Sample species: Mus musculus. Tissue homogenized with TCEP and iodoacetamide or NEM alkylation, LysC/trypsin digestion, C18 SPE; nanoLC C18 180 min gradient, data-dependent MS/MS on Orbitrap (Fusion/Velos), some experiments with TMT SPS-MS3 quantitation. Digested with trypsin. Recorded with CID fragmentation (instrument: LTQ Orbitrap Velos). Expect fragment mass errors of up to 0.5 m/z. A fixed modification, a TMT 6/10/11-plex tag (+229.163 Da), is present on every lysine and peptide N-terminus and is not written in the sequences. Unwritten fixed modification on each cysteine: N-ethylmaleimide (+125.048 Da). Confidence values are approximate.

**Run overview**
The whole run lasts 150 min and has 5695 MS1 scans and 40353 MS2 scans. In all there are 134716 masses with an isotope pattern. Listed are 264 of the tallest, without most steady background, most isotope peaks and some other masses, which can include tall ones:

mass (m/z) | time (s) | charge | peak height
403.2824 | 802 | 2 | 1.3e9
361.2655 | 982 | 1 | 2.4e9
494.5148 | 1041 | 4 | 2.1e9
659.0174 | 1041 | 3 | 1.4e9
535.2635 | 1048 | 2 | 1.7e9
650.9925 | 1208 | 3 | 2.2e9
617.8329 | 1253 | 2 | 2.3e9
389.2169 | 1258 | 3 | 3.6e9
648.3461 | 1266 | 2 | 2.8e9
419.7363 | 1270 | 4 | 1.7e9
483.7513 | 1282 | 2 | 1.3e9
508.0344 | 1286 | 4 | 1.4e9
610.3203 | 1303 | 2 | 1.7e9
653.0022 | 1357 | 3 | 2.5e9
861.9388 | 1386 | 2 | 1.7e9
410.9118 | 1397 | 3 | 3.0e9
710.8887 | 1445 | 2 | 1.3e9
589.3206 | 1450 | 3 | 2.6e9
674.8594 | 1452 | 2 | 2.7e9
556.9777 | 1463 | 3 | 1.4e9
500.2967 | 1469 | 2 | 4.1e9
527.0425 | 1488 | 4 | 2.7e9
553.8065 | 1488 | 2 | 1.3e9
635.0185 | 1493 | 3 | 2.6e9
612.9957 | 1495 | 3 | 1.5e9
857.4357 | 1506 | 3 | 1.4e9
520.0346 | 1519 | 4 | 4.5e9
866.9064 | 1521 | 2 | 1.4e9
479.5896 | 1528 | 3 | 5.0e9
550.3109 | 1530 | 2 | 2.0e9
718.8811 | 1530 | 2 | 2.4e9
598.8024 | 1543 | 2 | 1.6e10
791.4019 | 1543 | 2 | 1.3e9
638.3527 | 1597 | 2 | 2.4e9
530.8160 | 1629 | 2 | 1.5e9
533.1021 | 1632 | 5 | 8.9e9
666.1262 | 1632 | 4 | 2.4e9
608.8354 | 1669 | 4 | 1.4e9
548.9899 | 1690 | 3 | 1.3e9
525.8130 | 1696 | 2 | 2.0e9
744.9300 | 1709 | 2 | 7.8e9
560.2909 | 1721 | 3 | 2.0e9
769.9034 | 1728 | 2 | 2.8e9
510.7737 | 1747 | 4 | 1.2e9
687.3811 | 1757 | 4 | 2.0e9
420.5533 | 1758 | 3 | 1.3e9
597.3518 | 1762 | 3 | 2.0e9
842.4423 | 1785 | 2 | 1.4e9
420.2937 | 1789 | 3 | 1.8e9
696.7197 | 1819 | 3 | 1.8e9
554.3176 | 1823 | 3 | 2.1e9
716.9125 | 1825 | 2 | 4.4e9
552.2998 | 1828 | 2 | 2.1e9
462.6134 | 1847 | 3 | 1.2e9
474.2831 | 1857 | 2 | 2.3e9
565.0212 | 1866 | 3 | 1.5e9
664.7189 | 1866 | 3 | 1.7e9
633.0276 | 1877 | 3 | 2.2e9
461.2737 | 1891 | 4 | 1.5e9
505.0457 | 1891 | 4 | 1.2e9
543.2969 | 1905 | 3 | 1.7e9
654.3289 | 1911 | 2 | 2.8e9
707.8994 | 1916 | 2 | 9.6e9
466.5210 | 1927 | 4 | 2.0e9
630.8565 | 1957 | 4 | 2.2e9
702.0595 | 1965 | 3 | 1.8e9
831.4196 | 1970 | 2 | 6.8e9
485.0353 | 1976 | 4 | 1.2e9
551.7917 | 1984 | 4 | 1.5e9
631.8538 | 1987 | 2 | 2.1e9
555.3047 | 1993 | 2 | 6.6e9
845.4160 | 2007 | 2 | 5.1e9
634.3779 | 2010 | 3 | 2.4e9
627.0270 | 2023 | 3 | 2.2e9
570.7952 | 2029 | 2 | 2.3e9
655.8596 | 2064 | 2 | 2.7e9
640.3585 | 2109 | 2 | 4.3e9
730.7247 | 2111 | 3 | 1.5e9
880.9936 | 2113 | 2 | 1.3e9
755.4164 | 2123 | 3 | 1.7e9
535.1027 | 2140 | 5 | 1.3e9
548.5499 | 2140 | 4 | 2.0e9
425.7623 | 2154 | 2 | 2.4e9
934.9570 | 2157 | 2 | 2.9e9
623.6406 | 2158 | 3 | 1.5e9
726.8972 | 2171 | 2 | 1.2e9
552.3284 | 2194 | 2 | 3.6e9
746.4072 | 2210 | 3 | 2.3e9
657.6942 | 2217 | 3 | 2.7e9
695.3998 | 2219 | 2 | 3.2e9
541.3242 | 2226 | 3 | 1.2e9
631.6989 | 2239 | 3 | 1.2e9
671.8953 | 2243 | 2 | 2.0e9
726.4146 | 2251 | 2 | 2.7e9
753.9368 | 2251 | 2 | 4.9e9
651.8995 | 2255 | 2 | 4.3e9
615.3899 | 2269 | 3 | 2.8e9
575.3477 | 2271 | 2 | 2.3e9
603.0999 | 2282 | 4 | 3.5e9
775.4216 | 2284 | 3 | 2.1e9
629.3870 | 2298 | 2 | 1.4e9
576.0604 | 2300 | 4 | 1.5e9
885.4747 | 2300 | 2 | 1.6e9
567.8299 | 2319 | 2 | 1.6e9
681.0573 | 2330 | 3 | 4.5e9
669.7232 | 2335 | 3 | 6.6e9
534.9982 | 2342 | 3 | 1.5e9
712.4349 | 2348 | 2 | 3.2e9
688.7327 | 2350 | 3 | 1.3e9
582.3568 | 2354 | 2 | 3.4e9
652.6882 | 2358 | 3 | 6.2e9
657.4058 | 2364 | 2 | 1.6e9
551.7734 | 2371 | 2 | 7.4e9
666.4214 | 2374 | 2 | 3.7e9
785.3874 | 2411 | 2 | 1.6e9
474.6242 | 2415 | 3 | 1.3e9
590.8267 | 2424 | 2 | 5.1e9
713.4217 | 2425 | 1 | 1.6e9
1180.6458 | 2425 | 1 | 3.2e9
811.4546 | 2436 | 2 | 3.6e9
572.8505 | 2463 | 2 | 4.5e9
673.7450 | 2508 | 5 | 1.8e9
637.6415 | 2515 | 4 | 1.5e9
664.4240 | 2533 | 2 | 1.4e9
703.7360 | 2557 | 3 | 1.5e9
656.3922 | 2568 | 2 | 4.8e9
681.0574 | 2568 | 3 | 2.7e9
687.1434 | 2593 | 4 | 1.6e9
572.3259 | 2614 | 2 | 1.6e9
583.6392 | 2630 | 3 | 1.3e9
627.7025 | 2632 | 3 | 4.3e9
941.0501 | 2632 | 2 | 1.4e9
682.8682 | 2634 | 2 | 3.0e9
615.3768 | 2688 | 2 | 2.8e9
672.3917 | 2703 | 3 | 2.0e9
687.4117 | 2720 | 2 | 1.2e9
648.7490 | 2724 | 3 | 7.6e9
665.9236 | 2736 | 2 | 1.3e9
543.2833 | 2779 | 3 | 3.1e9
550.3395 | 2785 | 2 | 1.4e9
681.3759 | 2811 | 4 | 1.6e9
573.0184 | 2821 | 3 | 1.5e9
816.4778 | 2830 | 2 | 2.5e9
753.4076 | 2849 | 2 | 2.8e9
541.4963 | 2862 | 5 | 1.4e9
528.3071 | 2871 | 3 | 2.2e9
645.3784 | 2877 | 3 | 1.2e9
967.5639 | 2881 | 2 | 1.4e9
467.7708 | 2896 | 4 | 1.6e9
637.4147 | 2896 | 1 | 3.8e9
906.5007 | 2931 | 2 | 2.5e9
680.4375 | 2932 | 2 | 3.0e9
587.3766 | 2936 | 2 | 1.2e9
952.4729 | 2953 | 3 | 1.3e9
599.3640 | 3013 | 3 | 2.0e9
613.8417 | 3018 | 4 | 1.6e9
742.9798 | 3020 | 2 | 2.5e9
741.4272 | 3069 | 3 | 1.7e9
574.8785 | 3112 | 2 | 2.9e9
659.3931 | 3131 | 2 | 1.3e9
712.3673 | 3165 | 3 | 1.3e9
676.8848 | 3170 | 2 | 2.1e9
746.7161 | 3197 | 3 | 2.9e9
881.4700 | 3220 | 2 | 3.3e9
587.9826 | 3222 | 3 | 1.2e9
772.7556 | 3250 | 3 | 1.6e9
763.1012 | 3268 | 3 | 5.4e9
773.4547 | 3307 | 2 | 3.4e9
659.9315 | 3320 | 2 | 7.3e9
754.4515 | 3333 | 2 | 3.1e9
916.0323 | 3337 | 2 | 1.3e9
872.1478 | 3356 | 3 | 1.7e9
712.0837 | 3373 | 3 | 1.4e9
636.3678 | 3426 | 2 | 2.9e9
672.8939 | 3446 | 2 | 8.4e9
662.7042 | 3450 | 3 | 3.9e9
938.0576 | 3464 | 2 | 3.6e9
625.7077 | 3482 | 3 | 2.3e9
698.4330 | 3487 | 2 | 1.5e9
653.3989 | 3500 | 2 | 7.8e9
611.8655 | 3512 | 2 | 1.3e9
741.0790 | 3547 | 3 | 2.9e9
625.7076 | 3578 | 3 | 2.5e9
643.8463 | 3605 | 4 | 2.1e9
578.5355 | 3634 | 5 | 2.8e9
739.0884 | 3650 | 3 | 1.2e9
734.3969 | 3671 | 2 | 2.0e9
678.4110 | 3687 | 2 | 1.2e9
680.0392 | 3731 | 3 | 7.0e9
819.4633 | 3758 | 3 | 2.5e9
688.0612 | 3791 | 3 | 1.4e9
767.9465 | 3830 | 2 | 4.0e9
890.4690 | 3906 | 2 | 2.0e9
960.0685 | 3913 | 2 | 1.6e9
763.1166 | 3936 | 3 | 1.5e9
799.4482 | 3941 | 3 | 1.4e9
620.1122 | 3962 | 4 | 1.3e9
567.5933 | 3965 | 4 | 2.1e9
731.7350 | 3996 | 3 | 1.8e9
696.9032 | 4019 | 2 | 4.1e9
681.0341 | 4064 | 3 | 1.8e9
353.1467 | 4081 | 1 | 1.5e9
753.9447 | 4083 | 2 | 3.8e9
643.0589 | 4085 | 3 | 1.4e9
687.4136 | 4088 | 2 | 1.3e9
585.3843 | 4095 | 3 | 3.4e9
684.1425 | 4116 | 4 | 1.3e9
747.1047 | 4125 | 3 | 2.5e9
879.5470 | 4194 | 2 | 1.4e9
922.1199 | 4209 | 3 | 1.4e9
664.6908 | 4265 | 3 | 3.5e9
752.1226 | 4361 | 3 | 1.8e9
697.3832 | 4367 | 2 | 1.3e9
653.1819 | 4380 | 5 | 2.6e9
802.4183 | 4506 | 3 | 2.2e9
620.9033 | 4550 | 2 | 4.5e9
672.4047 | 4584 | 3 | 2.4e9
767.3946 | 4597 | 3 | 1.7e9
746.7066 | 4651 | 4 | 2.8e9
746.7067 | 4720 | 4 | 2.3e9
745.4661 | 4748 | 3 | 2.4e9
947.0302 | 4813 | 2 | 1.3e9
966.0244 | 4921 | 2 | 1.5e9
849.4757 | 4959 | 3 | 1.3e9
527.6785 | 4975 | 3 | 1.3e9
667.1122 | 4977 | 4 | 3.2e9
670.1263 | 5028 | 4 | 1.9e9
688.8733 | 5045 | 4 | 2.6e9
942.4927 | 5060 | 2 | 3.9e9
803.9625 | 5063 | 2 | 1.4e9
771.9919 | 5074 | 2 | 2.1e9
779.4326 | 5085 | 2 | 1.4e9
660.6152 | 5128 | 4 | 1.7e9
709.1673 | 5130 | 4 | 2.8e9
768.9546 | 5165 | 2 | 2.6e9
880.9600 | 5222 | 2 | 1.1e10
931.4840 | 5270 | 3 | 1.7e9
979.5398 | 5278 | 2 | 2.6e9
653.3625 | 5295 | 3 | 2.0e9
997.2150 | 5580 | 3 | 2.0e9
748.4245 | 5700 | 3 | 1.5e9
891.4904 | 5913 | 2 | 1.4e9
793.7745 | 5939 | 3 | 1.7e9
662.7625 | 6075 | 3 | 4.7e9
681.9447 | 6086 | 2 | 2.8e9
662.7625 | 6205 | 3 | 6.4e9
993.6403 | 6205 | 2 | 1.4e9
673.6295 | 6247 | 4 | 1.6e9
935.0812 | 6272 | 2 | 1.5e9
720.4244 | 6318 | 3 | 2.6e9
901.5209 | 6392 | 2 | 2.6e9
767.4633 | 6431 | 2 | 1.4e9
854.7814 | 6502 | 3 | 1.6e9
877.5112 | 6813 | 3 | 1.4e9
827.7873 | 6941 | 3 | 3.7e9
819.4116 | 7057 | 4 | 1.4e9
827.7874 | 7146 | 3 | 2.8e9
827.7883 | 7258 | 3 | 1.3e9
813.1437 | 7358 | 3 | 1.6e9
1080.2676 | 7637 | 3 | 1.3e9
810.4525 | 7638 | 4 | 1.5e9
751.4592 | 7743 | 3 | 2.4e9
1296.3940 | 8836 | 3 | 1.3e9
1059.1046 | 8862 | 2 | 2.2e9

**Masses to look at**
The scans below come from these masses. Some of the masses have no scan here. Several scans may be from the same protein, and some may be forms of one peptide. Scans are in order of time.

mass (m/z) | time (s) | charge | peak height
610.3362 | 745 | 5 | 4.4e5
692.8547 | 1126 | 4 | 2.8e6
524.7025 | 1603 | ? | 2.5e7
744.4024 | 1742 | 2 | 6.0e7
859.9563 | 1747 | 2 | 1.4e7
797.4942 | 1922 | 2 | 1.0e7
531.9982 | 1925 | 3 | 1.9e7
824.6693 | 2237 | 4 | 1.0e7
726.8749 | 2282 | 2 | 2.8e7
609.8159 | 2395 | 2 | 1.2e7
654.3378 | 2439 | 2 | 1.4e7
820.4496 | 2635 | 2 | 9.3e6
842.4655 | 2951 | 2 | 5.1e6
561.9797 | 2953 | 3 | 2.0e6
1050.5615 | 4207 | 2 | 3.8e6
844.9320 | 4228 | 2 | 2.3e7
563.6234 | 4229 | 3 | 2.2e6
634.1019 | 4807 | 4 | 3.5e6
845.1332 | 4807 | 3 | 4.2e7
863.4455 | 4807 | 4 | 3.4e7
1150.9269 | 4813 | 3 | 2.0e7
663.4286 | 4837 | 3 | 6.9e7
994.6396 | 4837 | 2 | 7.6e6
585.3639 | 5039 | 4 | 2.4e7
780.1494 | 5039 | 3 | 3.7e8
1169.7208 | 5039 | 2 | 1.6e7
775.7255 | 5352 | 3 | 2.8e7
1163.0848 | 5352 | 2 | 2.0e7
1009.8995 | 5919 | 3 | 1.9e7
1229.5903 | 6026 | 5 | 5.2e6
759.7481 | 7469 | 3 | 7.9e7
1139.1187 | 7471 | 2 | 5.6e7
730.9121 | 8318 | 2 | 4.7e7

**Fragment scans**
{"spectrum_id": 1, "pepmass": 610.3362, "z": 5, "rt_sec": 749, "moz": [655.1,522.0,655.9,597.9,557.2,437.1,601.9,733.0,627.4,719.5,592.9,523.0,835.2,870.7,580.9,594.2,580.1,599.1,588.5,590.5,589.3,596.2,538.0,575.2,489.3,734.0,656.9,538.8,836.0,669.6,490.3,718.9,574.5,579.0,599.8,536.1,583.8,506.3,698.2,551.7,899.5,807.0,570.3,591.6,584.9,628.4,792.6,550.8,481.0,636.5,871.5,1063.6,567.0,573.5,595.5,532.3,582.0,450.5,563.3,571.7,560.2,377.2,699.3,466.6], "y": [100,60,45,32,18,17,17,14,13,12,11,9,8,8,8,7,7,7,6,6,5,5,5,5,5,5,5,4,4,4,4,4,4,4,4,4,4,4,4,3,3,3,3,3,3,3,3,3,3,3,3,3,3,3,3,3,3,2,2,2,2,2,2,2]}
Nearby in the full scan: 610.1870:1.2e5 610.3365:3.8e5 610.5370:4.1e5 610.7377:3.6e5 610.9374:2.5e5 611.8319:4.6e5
Labelled peaks:
506.3	y4
655.1	y10^2
377.2	b1
522.0	b6^2
627.4	b9^2
733.0	b12^2
835.2	b14^2
870.7	b15^2
ID: M[Oxidation]PGGPKPGGGPGM[Oxidation]GAPGGHPKPPHR - high, 99%

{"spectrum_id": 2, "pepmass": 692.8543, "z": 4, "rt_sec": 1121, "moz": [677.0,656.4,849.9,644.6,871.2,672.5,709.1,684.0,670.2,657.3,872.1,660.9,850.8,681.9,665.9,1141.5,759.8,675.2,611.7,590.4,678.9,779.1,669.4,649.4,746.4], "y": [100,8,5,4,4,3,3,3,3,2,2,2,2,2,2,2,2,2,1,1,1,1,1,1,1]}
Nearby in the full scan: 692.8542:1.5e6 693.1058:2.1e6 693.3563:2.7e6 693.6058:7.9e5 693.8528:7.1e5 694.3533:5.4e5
Labelled peaks:
644.6	y4
ID: GMGP[Oxidation]GTPAGYGRGR[Methyl]EEYEGPNK - very low, 20%; or GM[Oxidation]GPGTPAGYGR[Methyl]GREEYEGPNK - very low, 5%; or GM[Oxidation]GPGTPAGYGRGR[Methyl]EEYEGPNK - very low, 5%

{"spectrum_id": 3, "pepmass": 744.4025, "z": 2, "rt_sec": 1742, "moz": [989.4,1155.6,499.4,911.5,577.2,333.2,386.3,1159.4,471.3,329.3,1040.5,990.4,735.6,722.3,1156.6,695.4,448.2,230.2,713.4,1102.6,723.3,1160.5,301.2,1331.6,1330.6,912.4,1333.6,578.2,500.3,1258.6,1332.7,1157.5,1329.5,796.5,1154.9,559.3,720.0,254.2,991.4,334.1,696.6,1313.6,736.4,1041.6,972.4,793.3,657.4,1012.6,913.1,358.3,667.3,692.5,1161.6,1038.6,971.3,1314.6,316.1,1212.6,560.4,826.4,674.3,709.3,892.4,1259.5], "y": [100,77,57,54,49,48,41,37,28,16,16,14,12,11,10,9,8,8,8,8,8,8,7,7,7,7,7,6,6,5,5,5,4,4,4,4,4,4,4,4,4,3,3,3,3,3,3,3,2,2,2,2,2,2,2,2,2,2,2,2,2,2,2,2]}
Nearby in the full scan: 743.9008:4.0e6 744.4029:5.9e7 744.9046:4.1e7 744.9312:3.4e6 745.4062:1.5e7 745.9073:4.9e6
Labelled peaks: none
ID: unassigned

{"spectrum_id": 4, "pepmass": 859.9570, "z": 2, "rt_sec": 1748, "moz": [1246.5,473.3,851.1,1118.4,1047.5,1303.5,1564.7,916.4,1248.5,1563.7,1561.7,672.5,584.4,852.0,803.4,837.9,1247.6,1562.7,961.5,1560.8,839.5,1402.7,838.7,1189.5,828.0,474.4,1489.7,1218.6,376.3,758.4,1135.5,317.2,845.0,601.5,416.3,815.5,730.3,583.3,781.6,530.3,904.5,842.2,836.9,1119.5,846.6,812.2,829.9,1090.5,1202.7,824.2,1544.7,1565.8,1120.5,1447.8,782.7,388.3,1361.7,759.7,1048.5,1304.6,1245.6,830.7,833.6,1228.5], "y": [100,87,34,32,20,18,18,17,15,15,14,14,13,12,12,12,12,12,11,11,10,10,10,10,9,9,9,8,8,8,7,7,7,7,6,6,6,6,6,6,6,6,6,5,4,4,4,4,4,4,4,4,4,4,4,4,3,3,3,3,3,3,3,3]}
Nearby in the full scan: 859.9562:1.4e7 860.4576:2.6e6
Labelled peaks:
376.3	y1
473.3	y2
601.5	y3
672.5	y4
803.4	y5
904.5	y6
961.5	y7
1189.5	y8
1303.5	y9
1402.7	y10
317.2	b1
416.3	b2
530.3	b3
758.4	b4
815.5	b5
916.4	b6
1047.5	b7
1118.4	b8
1246.5	b9
583.3	y3-18
584.4	y3-17
1228.5	b9-18
388.3	a2
730.3	a4
1090.5	a8
851.1	p-18^2
474.4	y2+i
1048.5	b7+i
1119.5	b8+i
1247.6	b9+i
1304.6	y9+i
ID: SVNCGTMAQPK - high, 99%

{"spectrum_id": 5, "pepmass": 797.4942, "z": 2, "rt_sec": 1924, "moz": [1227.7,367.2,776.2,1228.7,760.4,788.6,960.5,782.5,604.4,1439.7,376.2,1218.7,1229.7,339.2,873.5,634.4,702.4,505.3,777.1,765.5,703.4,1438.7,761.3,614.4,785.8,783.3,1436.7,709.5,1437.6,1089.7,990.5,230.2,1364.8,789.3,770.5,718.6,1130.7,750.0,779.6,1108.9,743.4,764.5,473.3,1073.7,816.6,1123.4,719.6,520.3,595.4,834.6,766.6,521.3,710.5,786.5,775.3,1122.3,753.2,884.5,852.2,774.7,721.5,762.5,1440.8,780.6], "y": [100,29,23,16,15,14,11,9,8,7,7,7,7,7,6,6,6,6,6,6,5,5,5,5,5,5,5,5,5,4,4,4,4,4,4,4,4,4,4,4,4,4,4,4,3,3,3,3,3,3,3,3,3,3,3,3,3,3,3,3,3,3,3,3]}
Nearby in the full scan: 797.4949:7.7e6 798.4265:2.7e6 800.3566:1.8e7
Labelled peaks:
376.2	y1
505.3	y2
604.4	y3
760.4	y5
960.5	y7
1073.7	y8
1130.7	y9
1227.7	y10
614.4	y10^2
367.2	b1
634.4	b4
721.5	b5
834.6	b6
990.5	b8
1089.7	b9
1218.7	b10
743.4	y5-17
339.2	a1
788.6	p-18^2
761.3	y5+i
1228.7	y10+i
ID: HPGLSIGVVEK - high, 99%

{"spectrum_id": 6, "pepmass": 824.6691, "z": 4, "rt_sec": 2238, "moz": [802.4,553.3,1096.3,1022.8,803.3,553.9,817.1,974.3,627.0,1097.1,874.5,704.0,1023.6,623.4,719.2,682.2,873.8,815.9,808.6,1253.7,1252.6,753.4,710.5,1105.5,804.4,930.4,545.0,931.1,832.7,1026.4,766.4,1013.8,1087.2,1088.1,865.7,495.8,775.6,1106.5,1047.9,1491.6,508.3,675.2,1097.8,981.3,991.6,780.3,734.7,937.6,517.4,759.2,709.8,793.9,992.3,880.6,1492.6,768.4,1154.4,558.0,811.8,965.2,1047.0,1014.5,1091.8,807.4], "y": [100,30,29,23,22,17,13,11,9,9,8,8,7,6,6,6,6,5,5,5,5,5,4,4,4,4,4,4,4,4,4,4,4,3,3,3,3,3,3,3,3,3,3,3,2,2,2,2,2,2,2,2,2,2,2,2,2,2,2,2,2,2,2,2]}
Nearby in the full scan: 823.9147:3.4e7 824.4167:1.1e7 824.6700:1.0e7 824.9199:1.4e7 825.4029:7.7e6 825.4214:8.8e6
Labelled peaks:
704.0	y9^2
817.1	y11^2
1022.8	y15^2
1096.3	y16^2
1253.7	y19^2
495.8	b6^2
1105.5	b7
553.3	b7^2
1252.6	b8
627.0	b8^2
775.6	b11^2
832.7	b12^2
974.3	y14^2 or b22^3
1106.5	b7+i
ID: RQFEAEDFPSLNPEYEREPNQNK - high, 99%

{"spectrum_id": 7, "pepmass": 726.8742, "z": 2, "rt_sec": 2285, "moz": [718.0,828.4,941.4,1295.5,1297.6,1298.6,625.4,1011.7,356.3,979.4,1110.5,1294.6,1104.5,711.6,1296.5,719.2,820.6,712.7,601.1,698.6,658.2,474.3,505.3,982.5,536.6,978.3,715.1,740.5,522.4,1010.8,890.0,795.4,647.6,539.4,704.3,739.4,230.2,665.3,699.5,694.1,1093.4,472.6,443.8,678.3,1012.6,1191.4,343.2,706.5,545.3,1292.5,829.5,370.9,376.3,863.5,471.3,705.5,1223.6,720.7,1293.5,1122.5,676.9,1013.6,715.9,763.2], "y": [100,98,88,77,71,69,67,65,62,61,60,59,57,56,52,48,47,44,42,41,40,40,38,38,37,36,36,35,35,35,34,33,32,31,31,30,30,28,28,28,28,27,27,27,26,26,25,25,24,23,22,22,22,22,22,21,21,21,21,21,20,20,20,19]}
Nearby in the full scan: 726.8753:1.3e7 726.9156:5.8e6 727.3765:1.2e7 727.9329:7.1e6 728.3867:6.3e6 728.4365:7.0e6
Labelled peaks:
625.4	y5
982.5	y7
1110.5	y8
343.2	b1
471.3	b2
828.4	b4
941.4	b5
1104.5	b6
1191.4	b7
1093.4	y8-17
718.0	p-18^2
829.5	b4+i
ID: LQCELYSSR - high, 99%

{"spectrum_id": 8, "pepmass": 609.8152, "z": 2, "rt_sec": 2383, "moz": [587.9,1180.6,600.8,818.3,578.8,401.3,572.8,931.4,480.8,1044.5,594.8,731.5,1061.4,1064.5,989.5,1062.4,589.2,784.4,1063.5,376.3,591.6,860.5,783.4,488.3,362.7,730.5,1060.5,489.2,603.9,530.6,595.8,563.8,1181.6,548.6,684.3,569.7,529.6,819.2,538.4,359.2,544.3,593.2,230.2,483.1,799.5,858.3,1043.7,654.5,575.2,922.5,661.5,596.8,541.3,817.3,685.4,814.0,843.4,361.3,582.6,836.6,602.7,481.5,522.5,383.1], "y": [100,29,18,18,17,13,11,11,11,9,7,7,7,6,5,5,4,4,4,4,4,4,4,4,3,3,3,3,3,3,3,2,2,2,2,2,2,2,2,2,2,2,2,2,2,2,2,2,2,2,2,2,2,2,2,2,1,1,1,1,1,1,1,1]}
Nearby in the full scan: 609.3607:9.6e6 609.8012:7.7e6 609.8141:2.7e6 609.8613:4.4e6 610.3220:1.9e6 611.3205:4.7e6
Labelled peaks:
401.3	y3
589.2	b2
818.3	b4
931.4	b5
1044.5	b6
600.8	p-18^2
819.2	b4+i
ID: MCNDLLR - fairly high, 95%

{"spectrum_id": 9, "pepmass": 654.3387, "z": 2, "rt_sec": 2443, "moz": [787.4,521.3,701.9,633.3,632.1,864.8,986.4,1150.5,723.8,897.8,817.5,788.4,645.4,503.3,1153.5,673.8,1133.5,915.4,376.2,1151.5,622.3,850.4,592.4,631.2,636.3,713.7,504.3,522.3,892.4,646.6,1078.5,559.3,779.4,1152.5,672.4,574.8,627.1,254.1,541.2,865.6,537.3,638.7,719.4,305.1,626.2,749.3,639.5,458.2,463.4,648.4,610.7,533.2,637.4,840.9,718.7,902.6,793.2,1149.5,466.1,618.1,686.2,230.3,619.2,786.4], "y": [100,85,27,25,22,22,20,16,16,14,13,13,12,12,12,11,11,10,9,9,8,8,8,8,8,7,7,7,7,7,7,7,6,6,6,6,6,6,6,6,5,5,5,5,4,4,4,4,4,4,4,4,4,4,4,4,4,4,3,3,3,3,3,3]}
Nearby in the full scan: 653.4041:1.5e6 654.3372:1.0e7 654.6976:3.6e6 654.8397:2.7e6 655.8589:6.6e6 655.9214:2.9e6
Labelled peaks:
521.3	y4
636.3	y5
749.3	y6
850.4	y7
458.2	b1
559.3	b2
672.4	b3
787.4	b4
915.4	b5
986.4	b6
1133.5	b7
305.1	y2-17
376.2	y3-17
503.3	y4-18
541.2	b2-18
645.4	p-18^2
522.3	y4+i
637.4	y5+i
788.4	b4+i
ID: CTLDQAFR - high, 99%

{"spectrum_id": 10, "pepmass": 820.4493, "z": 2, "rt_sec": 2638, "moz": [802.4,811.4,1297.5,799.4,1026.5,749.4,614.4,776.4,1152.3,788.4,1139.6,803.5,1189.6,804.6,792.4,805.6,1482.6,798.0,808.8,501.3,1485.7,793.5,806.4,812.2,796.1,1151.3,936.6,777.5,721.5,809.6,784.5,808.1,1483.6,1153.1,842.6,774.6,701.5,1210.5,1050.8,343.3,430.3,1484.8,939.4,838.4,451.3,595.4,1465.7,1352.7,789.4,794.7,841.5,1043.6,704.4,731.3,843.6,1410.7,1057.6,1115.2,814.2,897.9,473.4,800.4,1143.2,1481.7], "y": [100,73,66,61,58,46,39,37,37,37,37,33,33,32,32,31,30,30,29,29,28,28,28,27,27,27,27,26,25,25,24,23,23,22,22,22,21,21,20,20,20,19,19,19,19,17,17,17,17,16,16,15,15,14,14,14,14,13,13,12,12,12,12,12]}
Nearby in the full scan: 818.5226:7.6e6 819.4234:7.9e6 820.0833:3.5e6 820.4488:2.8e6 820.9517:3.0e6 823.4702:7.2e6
Labelled peaks:
451.3	y3
838.4	y7
939.4	y8
1026.5	y9
1139.6	y10
1210.5	y11
1297.5	y12
343.3	b1
430.3	b2
501.3	b3
614.4	b4
701.5	b5
802.4	b6
1189.6	b10
1352.7	b11
1465.7	b12
784.5	b6-18
841.5	b7-18
1043.6	b9-17
473.4	a3
811.4	p-18^2
803.5	b6+i
ID: LSALSTGSNEYLR - high, 99%

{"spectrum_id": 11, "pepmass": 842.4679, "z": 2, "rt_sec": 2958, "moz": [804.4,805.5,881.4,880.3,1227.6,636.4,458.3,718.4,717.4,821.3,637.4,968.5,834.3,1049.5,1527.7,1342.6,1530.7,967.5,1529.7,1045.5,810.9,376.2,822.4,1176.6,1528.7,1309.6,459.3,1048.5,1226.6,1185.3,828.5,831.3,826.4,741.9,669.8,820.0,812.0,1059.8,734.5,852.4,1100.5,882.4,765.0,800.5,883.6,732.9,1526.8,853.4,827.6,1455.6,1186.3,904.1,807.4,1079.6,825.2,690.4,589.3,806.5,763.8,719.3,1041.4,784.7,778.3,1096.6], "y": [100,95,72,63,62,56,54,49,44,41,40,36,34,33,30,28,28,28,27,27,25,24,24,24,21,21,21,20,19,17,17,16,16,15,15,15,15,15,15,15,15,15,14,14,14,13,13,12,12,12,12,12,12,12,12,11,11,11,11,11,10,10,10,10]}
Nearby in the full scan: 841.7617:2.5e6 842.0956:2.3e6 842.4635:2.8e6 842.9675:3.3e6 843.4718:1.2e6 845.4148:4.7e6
Labelled peaks:
376.2	y1
636.4	y3
804.4	y5
967.5	y6
1226.6	y8
458.3	b2
589.3	b3
717.4	b4
880.3	b5
1048.5	b7
690.4	y4-17
852.4	a5
834.3	p-17^2
459.3	b2+i
ID: IDMQYPAPYK - high, 99%

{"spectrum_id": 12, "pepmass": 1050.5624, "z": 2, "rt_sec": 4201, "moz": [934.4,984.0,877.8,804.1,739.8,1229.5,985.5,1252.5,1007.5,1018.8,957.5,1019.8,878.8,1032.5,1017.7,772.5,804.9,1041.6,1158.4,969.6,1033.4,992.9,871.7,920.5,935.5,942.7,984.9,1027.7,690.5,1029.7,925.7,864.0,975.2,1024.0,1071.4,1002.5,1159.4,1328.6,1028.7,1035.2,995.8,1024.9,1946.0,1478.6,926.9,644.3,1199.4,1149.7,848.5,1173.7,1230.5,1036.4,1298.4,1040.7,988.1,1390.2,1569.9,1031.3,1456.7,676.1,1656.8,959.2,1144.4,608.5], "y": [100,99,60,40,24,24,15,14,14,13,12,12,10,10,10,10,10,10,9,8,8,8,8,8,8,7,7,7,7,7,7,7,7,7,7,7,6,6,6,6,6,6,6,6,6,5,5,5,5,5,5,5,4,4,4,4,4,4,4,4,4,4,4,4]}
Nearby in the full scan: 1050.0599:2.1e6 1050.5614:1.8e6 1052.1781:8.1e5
Labelled peaks:
957.5	y7
1071.4	y8
1158.4	y9
1229.5	y10
1328.6	y11
1456.7	y12
1569.9	y13
1656.8	y14
644.3	b4
772.5	b5
871.7	b6
942.7	b7
1029.7	b8
925.7	b7-17
1041.6	p-18^2
1159.4	y9+i
1230.5	y10+i
ID: TLSLQVASNPIECSQR - fairly high, 90%

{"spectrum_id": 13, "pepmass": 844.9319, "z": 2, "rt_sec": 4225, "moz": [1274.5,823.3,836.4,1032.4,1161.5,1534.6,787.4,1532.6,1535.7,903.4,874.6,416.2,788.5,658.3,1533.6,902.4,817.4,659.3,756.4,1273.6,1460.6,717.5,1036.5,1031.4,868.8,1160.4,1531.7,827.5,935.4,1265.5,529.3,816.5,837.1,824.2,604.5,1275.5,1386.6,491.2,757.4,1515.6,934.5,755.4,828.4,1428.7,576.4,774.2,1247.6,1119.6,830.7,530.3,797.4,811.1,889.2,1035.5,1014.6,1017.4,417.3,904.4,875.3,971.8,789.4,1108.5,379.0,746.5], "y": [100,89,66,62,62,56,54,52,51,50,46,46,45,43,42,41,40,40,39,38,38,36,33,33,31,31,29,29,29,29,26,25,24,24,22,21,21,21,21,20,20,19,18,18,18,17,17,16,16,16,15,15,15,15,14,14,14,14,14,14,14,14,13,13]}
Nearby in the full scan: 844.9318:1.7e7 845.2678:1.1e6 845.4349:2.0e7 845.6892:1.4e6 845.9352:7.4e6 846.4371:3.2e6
Labelled peaks:
755.4	y6
902.4	y7
1031.4	y8
1160.4	y9
1273.6	y10
416.2	b1
529.3	b2
658.3	b3
787.4	b4
934.5	b5
1035.5	b6
1017.4	b6-18
1247.6	b8-17
417.3	b1+i
ID: WLEEFTTQYSR - high, 99%

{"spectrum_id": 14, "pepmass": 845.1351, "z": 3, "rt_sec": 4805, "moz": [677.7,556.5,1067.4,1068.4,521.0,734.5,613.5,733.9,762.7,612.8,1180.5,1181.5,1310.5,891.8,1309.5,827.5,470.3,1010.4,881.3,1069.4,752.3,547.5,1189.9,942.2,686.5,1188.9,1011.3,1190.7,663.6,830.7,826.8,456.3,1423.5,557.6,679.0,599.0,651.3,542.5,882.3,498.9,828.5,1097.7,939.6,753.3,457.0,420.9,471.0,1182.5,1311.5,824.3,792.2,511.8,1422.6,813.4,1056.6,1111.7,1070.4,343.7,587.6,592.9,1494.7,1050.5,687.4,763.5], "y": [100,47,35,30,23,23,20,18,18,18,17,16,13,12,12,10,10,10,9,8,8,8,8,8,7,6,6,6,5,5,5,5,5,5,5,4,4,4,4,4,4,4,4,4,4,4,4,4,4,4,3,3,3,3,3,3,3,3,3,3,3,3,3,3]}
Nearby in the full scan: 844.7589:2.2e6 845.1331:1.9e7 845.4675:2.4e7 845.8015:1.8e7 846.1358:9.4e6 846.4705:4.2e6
Labelled peaks:
651.3	y4
752.3	y5
881.3	y6
1010.4	y7
1067.4	y8
1180.5	y9
1309.5	y10
1422.6	y11
686.5	b2
343.7	b2^2
420.9	b4^2
939.6	b5
470.3	b5^2
521.0	b6^2
1111.7	b7
556.5	b7^2
612.8	b8^2
677.7	b9^2
733.9	b10^2
762.7	b11^2
891.8	b13^2
942.2	b14^2
687.4	b2+i
753.3	y5+i
882.3	y6+i
1011.3	y7+i
1068.4	y8+i
1181.5	y9+i
ID: KVPGVTAIELGEETCTFR - high, 99%

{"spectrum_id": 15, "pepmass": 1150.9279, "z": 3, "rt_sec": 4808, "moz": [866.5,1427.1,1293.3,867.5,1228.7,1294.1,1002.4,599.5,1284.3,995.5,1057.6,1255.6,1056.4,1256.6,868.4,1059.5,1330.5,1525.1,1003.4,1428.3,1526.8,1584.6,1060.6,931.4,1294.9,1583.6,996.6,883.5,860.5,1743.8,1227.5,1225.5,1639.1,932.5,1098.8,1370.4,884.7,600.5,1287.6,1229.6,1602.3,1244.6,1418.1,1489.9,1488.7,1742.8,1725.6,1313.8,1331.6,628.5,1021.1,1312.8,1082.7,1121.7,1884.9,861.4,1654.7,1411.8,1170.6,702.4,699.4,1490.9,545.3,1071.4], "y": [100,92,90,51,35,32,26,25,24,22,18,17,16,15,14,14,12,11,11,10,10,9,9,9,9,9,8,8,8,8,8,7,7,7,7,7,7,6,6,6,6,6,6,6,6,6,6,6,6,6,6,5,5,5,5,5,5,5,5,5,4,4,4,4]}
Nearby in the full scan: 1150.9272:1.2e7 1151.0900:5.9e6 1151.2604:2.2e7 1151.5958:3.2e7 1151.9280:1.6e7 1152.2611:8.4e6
Labelled peaks:
599.5	y5
866.5	y8
995.5	y9
1098.8	y25^2
702.4	b5
860.5	b7
931.4	b8
1002.4	b9
1059.5	b10
1255.6	b12
1312.8	b13
1742.8	b19
1021.1	b23^2
1121.7	b26^2
1228.7	b28^2
1293.3	b29^2
1427.1	b32^2
1525.1	b34^2
1284.3	b29-18^2
600.5	y5+i
861.4	b7+i
867.5	y8+i
996.6	y9+i
1003.4	b9+i
1060.6	b10+i
1256.6	b12+i
1743.8	b19+i
ID: TQGSVSAAAGPVGGGGGAMGGLASGGDVEPGLPVEVR - fairly high, 90%

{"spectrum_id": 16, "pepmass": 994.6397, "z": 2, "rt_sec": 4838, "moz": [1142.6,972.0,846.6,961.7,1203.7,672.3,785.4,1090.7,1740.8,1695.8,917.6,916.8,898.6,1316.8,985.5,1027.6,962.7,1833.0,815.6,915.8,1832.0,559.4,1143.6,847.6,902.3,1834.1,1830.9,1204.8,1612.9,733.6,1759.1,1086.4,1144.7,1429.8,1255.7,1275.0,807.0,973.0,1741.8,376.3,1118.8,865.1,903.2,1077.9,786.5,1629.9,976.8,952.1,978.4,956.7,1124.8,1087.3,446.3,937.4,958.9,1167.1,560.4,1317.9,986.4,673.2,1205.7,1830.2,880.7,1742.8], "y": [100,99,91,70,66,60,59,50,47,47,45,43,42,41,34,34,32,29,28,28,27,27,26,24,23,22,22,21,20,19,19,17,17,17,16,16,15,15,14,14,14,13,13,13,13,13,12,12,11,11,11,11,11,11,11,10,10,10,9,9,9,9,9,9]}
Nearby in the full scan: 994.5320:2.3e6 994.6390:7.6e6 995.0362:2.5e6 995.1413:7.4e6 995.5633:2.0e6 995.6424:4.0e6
Labelled peaks:
376.3	y1
733.6	y2
846.6	y3
961.7	y4
1090.7	y5
1203.7	y6
1316.8	y7
1429.8	y8
815.6	y10^2
446.3	b2
559.4	b3
672.3	b4
785.4	b5
898.6	b6
1027.6	b7
1142.6	b8
1255.7	b9
1612.9	b10
985.5	p-18^2
560.4	b3+i
673.2	b4+i
786.5	b5+i
847.6	y3+i
962.7	y4+i
1143.6	b8+i
1204.8	y6+i
1317.9	y7+i
ID: ESLLLLEDIKK - high, 99%

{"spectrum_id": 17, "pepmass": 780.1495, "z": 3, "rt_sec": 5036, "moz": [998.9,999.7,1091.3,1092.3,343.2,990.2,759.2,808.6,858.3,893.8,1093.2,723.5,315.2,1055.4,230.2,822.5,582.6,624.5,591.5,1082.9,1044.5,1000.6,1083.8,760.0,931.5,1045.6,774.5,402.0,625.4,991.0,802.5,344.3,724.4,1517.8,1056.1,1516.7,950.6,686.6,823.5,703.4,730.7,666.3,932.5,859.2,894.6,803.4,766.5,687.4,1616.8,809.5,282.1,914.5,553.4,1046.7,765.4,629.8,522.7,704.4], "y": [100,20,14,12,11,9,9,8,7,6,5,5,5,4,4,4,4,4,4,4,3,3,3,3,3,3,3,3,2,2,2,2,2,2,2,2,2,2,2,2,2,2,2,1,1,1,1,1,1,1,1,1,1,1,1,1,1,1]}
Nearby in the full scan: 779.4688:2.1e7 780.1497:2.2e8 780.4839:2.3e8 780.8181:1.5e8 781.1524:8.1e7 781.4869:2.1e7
Labelled peaks:
802.5	y5
402.0	y5^2
931.5	y6
1044.5	y7
759.2	y12^2
808.6	y13^2
858.3	y14^2
893.8	y15^2
998.9	y17^2
343.2	b1
553.4	b3
624.5	b4
723.5	b5
822.5	b6
591.5	b10^2
1082.9	b17^2
582.6	b10-18^2
315.2	a1
724.4	b5+i
803.4	y5+i
823.5	b6+i
932.5	y6+i
1045.6	y7+i
ID: LPLAVVGSNTIIEVNGKR - high, 99%

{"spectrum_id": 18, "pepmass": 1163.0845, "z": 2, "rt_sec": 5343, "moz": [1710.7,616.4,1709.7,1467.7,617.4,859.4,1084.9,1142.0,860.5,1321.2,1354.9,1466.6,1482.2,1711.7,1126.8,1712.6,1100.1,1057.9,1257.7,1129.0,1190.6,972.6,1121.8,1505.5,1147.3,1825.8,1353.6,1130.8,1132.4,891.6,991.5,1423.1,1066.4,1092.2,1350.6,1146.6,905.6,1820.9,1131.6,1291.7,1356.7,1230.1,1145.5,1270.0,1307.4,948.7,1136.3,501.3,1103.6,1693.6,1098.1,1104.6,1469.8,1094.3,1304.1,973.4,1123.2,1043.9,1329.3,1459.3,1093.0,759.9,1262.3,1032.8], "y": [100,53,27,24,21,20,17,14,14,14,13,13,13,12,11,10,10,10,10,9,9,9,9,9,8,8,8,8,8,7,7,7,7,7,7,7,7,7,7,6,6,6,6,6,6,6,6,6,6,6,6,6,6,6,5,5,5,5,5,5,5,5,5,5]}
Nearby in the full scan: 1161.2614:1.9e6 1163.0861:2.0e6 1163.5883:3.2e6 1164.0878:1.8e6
Labelled peaks:
1103.6	y6
1190.6	y7
1353.6	y8
1466.6	y9
1709.7	y12
501.3	b3
616.4	b4
859.4	b7
972.6	b8
617.4	b4+i
860.5	b7+i
973.4	b8+i
ID: ASLN[Deamidated]GADIYSGCCTLK - fairly high, 85%

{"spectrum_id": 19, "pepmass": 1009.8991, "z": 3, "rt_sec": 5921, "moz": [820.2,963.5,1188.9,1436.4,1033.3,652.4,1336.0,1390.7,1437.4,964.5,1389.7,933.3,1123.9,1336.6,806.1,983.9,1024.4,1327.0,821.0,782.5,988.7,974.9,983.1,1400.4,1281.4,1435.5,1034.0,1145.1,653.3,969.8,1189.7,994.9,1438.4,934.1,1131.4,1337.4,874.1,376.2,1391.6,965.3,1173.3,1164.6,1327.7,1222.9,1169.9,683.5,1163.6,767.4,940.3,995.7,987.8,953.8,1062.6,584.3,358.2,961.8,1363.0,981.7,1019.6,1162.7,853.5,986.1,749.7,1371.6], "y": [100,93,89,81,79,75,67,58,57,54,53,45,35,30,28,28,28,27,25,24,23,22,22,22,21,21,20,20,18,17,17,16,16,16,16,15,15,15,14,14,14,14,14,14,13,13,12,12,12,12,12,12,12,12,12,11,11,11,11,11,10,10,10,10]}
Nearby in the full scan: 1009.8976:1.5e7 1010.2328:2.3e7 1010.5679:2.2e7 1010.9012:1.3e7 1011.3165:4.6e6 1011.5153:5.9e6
Labelled peaks:
376.2	y1
652.4	y3
767.4	y4
963.5	y6
1062.6	y7
1163.6	y8
1389.7	y10
874.1	y11^2
1123.9	y15^2
749.7	y15^3
1173.3	y16^2
1222.9	y17^2
1336.0	y19^2
584.3	b4
683.5	b5
782.5	b6
853.5	b7
820.2	b11^2
933.3	b13^2
1033.3	b15^2
1131.4	b17^2
1188.9	b18^2
358.2	b2 or y1-18
1327.0	b20^2 or y19-18^2
653.3	y3+i
964.5	y6+i
1390.7	y10+i
ID: GAPEVVASLCKPETVPVDFEK - high, 99%

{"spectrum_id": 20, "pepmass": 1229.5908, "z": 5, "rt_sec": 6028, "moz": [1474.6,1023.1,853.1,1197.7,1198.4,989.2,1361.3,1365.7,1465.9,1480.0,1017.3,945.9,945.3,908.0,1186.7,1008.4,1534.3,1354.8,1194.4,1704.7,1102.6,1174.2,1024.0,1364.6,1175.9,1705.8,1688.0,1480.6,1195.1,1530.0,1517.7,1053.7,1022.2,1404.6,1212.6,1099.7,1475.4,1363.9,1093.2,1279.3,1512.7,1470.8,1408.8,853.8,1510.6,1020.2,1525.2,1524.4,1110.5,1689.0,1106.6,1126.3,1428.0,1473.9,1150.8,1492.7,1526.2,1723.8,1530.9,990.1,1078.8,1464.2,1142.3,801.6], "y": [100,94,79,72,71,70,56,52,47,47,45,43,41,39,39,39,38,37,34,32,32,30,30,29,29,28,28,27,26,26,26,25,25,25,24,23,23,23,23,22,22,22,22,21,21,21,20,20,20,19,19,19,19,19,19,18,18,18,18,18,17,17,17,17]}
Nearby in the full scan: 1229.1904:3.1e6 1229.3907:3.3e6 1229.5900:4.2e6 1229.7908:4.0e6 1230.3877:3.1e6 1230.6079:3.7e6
Labelled peaks: none
ID: not identified

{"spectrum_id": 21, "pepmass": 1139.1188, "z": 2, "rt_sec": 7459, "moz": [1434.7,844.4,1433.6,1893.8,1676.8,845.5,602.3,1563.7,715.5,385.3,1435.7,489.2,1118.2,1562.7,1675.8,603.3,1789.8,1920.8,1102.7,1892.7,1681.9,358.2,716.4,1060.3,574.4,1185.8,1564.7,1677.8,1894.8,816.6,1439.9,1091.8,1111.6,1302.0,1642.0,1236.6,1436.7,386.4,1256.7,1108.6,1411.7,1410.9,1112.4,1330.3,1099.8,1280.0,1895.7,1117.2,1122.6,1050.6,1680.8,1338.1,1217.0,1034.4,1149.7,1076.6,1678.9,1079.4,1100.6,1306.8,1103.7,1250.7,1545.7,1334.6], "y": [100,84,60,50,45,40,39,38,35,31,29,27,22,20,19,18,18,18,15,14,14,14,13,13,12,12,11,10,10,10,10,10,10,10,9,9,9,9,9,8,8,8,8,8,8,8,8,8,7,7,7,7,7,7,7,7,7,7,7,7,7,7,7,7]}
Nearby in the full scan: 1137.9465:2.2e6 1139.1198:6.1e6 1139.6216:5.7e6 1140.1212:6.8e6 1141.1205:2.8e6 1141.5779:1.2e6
Labelled peaks:
385.3	y3
1433.6	y12
1562.7	y13
1675.8	y14
358.2	b1
489.2	b2
602.3	b3
715.5	b4
844.4	b5
1680.8	b12
1034.4	y8-17
1545.7	y13-17
1111.6	b8-18
574.4	a3
816.6	a5
386.4	y3+i
603.3	b3+i
716.4	b4+i
845.5	b5+i
ID: QMIIEPTSPCLLPDPLR - high, 99%

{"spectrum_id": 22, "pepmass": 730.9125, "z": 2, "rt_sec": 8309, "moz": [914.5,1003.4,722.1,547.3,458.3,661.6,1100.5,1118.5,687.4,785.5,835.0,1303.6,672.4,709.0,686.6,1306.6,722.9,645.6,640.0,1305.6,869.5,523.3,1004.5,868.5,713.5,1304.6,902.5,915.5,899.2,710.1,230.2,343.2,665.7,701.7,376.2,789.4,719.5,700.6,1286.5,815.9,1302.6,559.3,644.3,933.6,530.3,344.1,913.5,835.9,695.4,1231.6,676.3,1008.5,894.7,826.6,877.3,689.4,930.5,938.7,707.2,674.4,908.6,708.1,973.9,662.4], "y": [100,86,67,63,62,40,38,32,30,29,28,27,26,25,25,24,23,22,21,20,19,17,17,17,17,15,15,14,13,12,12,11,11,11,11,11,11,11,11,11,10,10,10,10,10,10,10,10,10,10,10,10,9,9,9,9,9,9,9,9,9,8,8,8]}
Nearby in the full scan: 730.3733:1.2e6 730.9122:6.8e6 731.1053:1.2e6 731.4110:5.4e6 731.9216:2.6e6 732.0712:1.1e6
Labelled peaks:
547.3	y3
676.3	y4
789.4	y5
902.5	y6
1003.4	y7
1118.5	y8
343.2	b1
458.3	b2
559.3	b3
672.4	b4
785.5	b5
914.5	b6
1100.5	b7
1286.5	b8
722.1	p-18^2
915.5	b6+i
1004.5	y7+i
ID: LDTLLEWWR - high, 99%

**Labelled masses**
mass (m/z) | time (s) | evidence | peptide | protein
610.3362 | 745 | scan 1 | M[Oxidation]PGGPKPGGGPGM[Oxidation]GAPGGHPKPPHR | Sfpq
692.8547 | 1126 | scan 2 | GMGP[Oxidation]GTPAGYGRGR[Methyl]EEYEGPNK (only a guess) | Sfpq, if the peptide is right
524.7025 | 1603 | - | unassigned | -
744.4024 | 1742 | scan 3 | unassigned | -
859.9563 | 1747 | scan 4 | SVNCGTMAQPK | Septin7
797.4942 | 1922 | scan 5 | HPGLSIGVVEK | L2hgdh
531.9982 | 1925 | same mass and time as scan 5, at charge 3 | HPGLSIGVVEK | L2hgdh
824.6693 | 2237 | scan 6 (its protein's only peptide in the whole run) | RQFEAEDFPSLNPEYEREPNQNK | Gpbp1 (rests on one peptide)
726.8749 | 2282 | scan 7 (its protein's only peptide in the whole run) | LQCELYSSR | Dip2b (rests on one peptide)
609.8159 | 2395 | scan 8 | MCNDLLR | Thoc1
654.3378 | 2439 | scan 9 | CTLDQAFR | Thoc1
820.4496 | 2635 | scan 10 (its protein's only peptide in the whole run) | LSALSTGSNEYLR | Map3k5 (rests on one peptide)
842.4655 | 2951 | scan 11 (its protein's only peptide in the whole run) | IDMQYPAPYK | Vps13b (rests on one peptide)
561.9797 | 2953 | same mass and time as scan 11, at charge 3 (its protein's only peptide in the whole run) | IDMQYPAPYK | Vps13b (rests on one peptide)
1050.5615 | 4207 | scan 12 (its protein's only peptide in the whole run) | TLSLQVASNPIECSQR | Nfatc1 (rests on one peptide)
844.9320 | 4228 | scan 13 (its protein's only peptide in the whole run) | WLEEFTTQYSR | Usp30 (rests on one peptide)
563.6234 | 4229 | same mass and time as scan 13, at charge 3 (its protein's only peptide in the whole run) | WLEEFTTQYSR | Usp30 (rests on one peptide)
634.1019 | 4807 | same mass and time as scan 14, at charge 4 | KVPGVTAIELGEETCTFR | Fxr2
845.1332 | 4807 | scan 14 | KVPGVTAIELGEETCTFR | Fxr2
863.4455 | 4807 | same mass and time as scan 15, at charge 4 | TQGSVSAAAGPVGGGGGAMGGLASGGDVEPGLPVEVR | Fxr2
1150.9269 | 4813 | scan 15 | TQGSVSAAAGPVGGGGGAMGGLASGGDVEPGLPVEVR | Fxr2
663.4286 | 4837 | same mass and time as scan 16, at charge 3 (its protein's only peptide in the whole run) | ESLLLLEDIKK | Prorp (rests on one peptide)
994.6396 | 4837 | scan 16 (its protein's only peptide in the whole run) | ESLLLLEDIKK | Prorp (rests on one peptide)
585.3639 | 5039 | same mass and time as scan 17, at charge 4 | LPLAVVGSNTIIEVNGKR | Septin7
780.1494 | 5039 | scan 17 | LPLAVVGSNTIIEVNGKR | Septin7
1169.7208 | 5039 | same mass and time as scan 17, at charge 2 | LPLAVVGSNTIIEVNGKR | Septin7
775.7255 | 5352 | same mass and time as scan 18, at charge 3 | ASLN[Deamidated]GADIYSGCCTLK | Hnrnpl
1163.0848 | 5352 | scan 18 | ASLN[Deamidated]GADIYSGCCTLK | Hnrnpl
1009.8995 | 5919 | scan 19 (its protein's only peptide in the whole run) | GAPEVVASLCKPETVPVDFEK | Atp13a3 (rests on one peptide)
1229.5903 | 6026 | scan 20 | unassigned | -
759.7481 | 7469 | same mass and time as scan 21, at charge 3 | QMIIEPTSPCLLPDPLR | Timm50
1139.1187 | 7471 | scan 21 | QMIIEPTSPCLLPDPLR | Timm50
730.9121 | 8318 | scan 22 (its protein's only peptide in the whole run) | LDTLLEWWR | Tmem168 (rests on one peptide)

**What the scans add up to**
- Scans 4 and 17: 2 peptides of Septin-7 (Septin7, O55131). These scans cover residues 14-24 and 243-260 of its 436 residues.
- Scans 8 and 9: 2 peptides of THO complex subunit 1 (Thoc1, Q8R3N6). These scans cover residues 49-56 and 139-145 of its 657 residues.
- Scans 14 and 15: 2 peptides of FMR1 autosomal homolog 2 (Fxr2, A0A991EKZ2). These scans cover residues 58-94 and 331-348 of its 749 residues.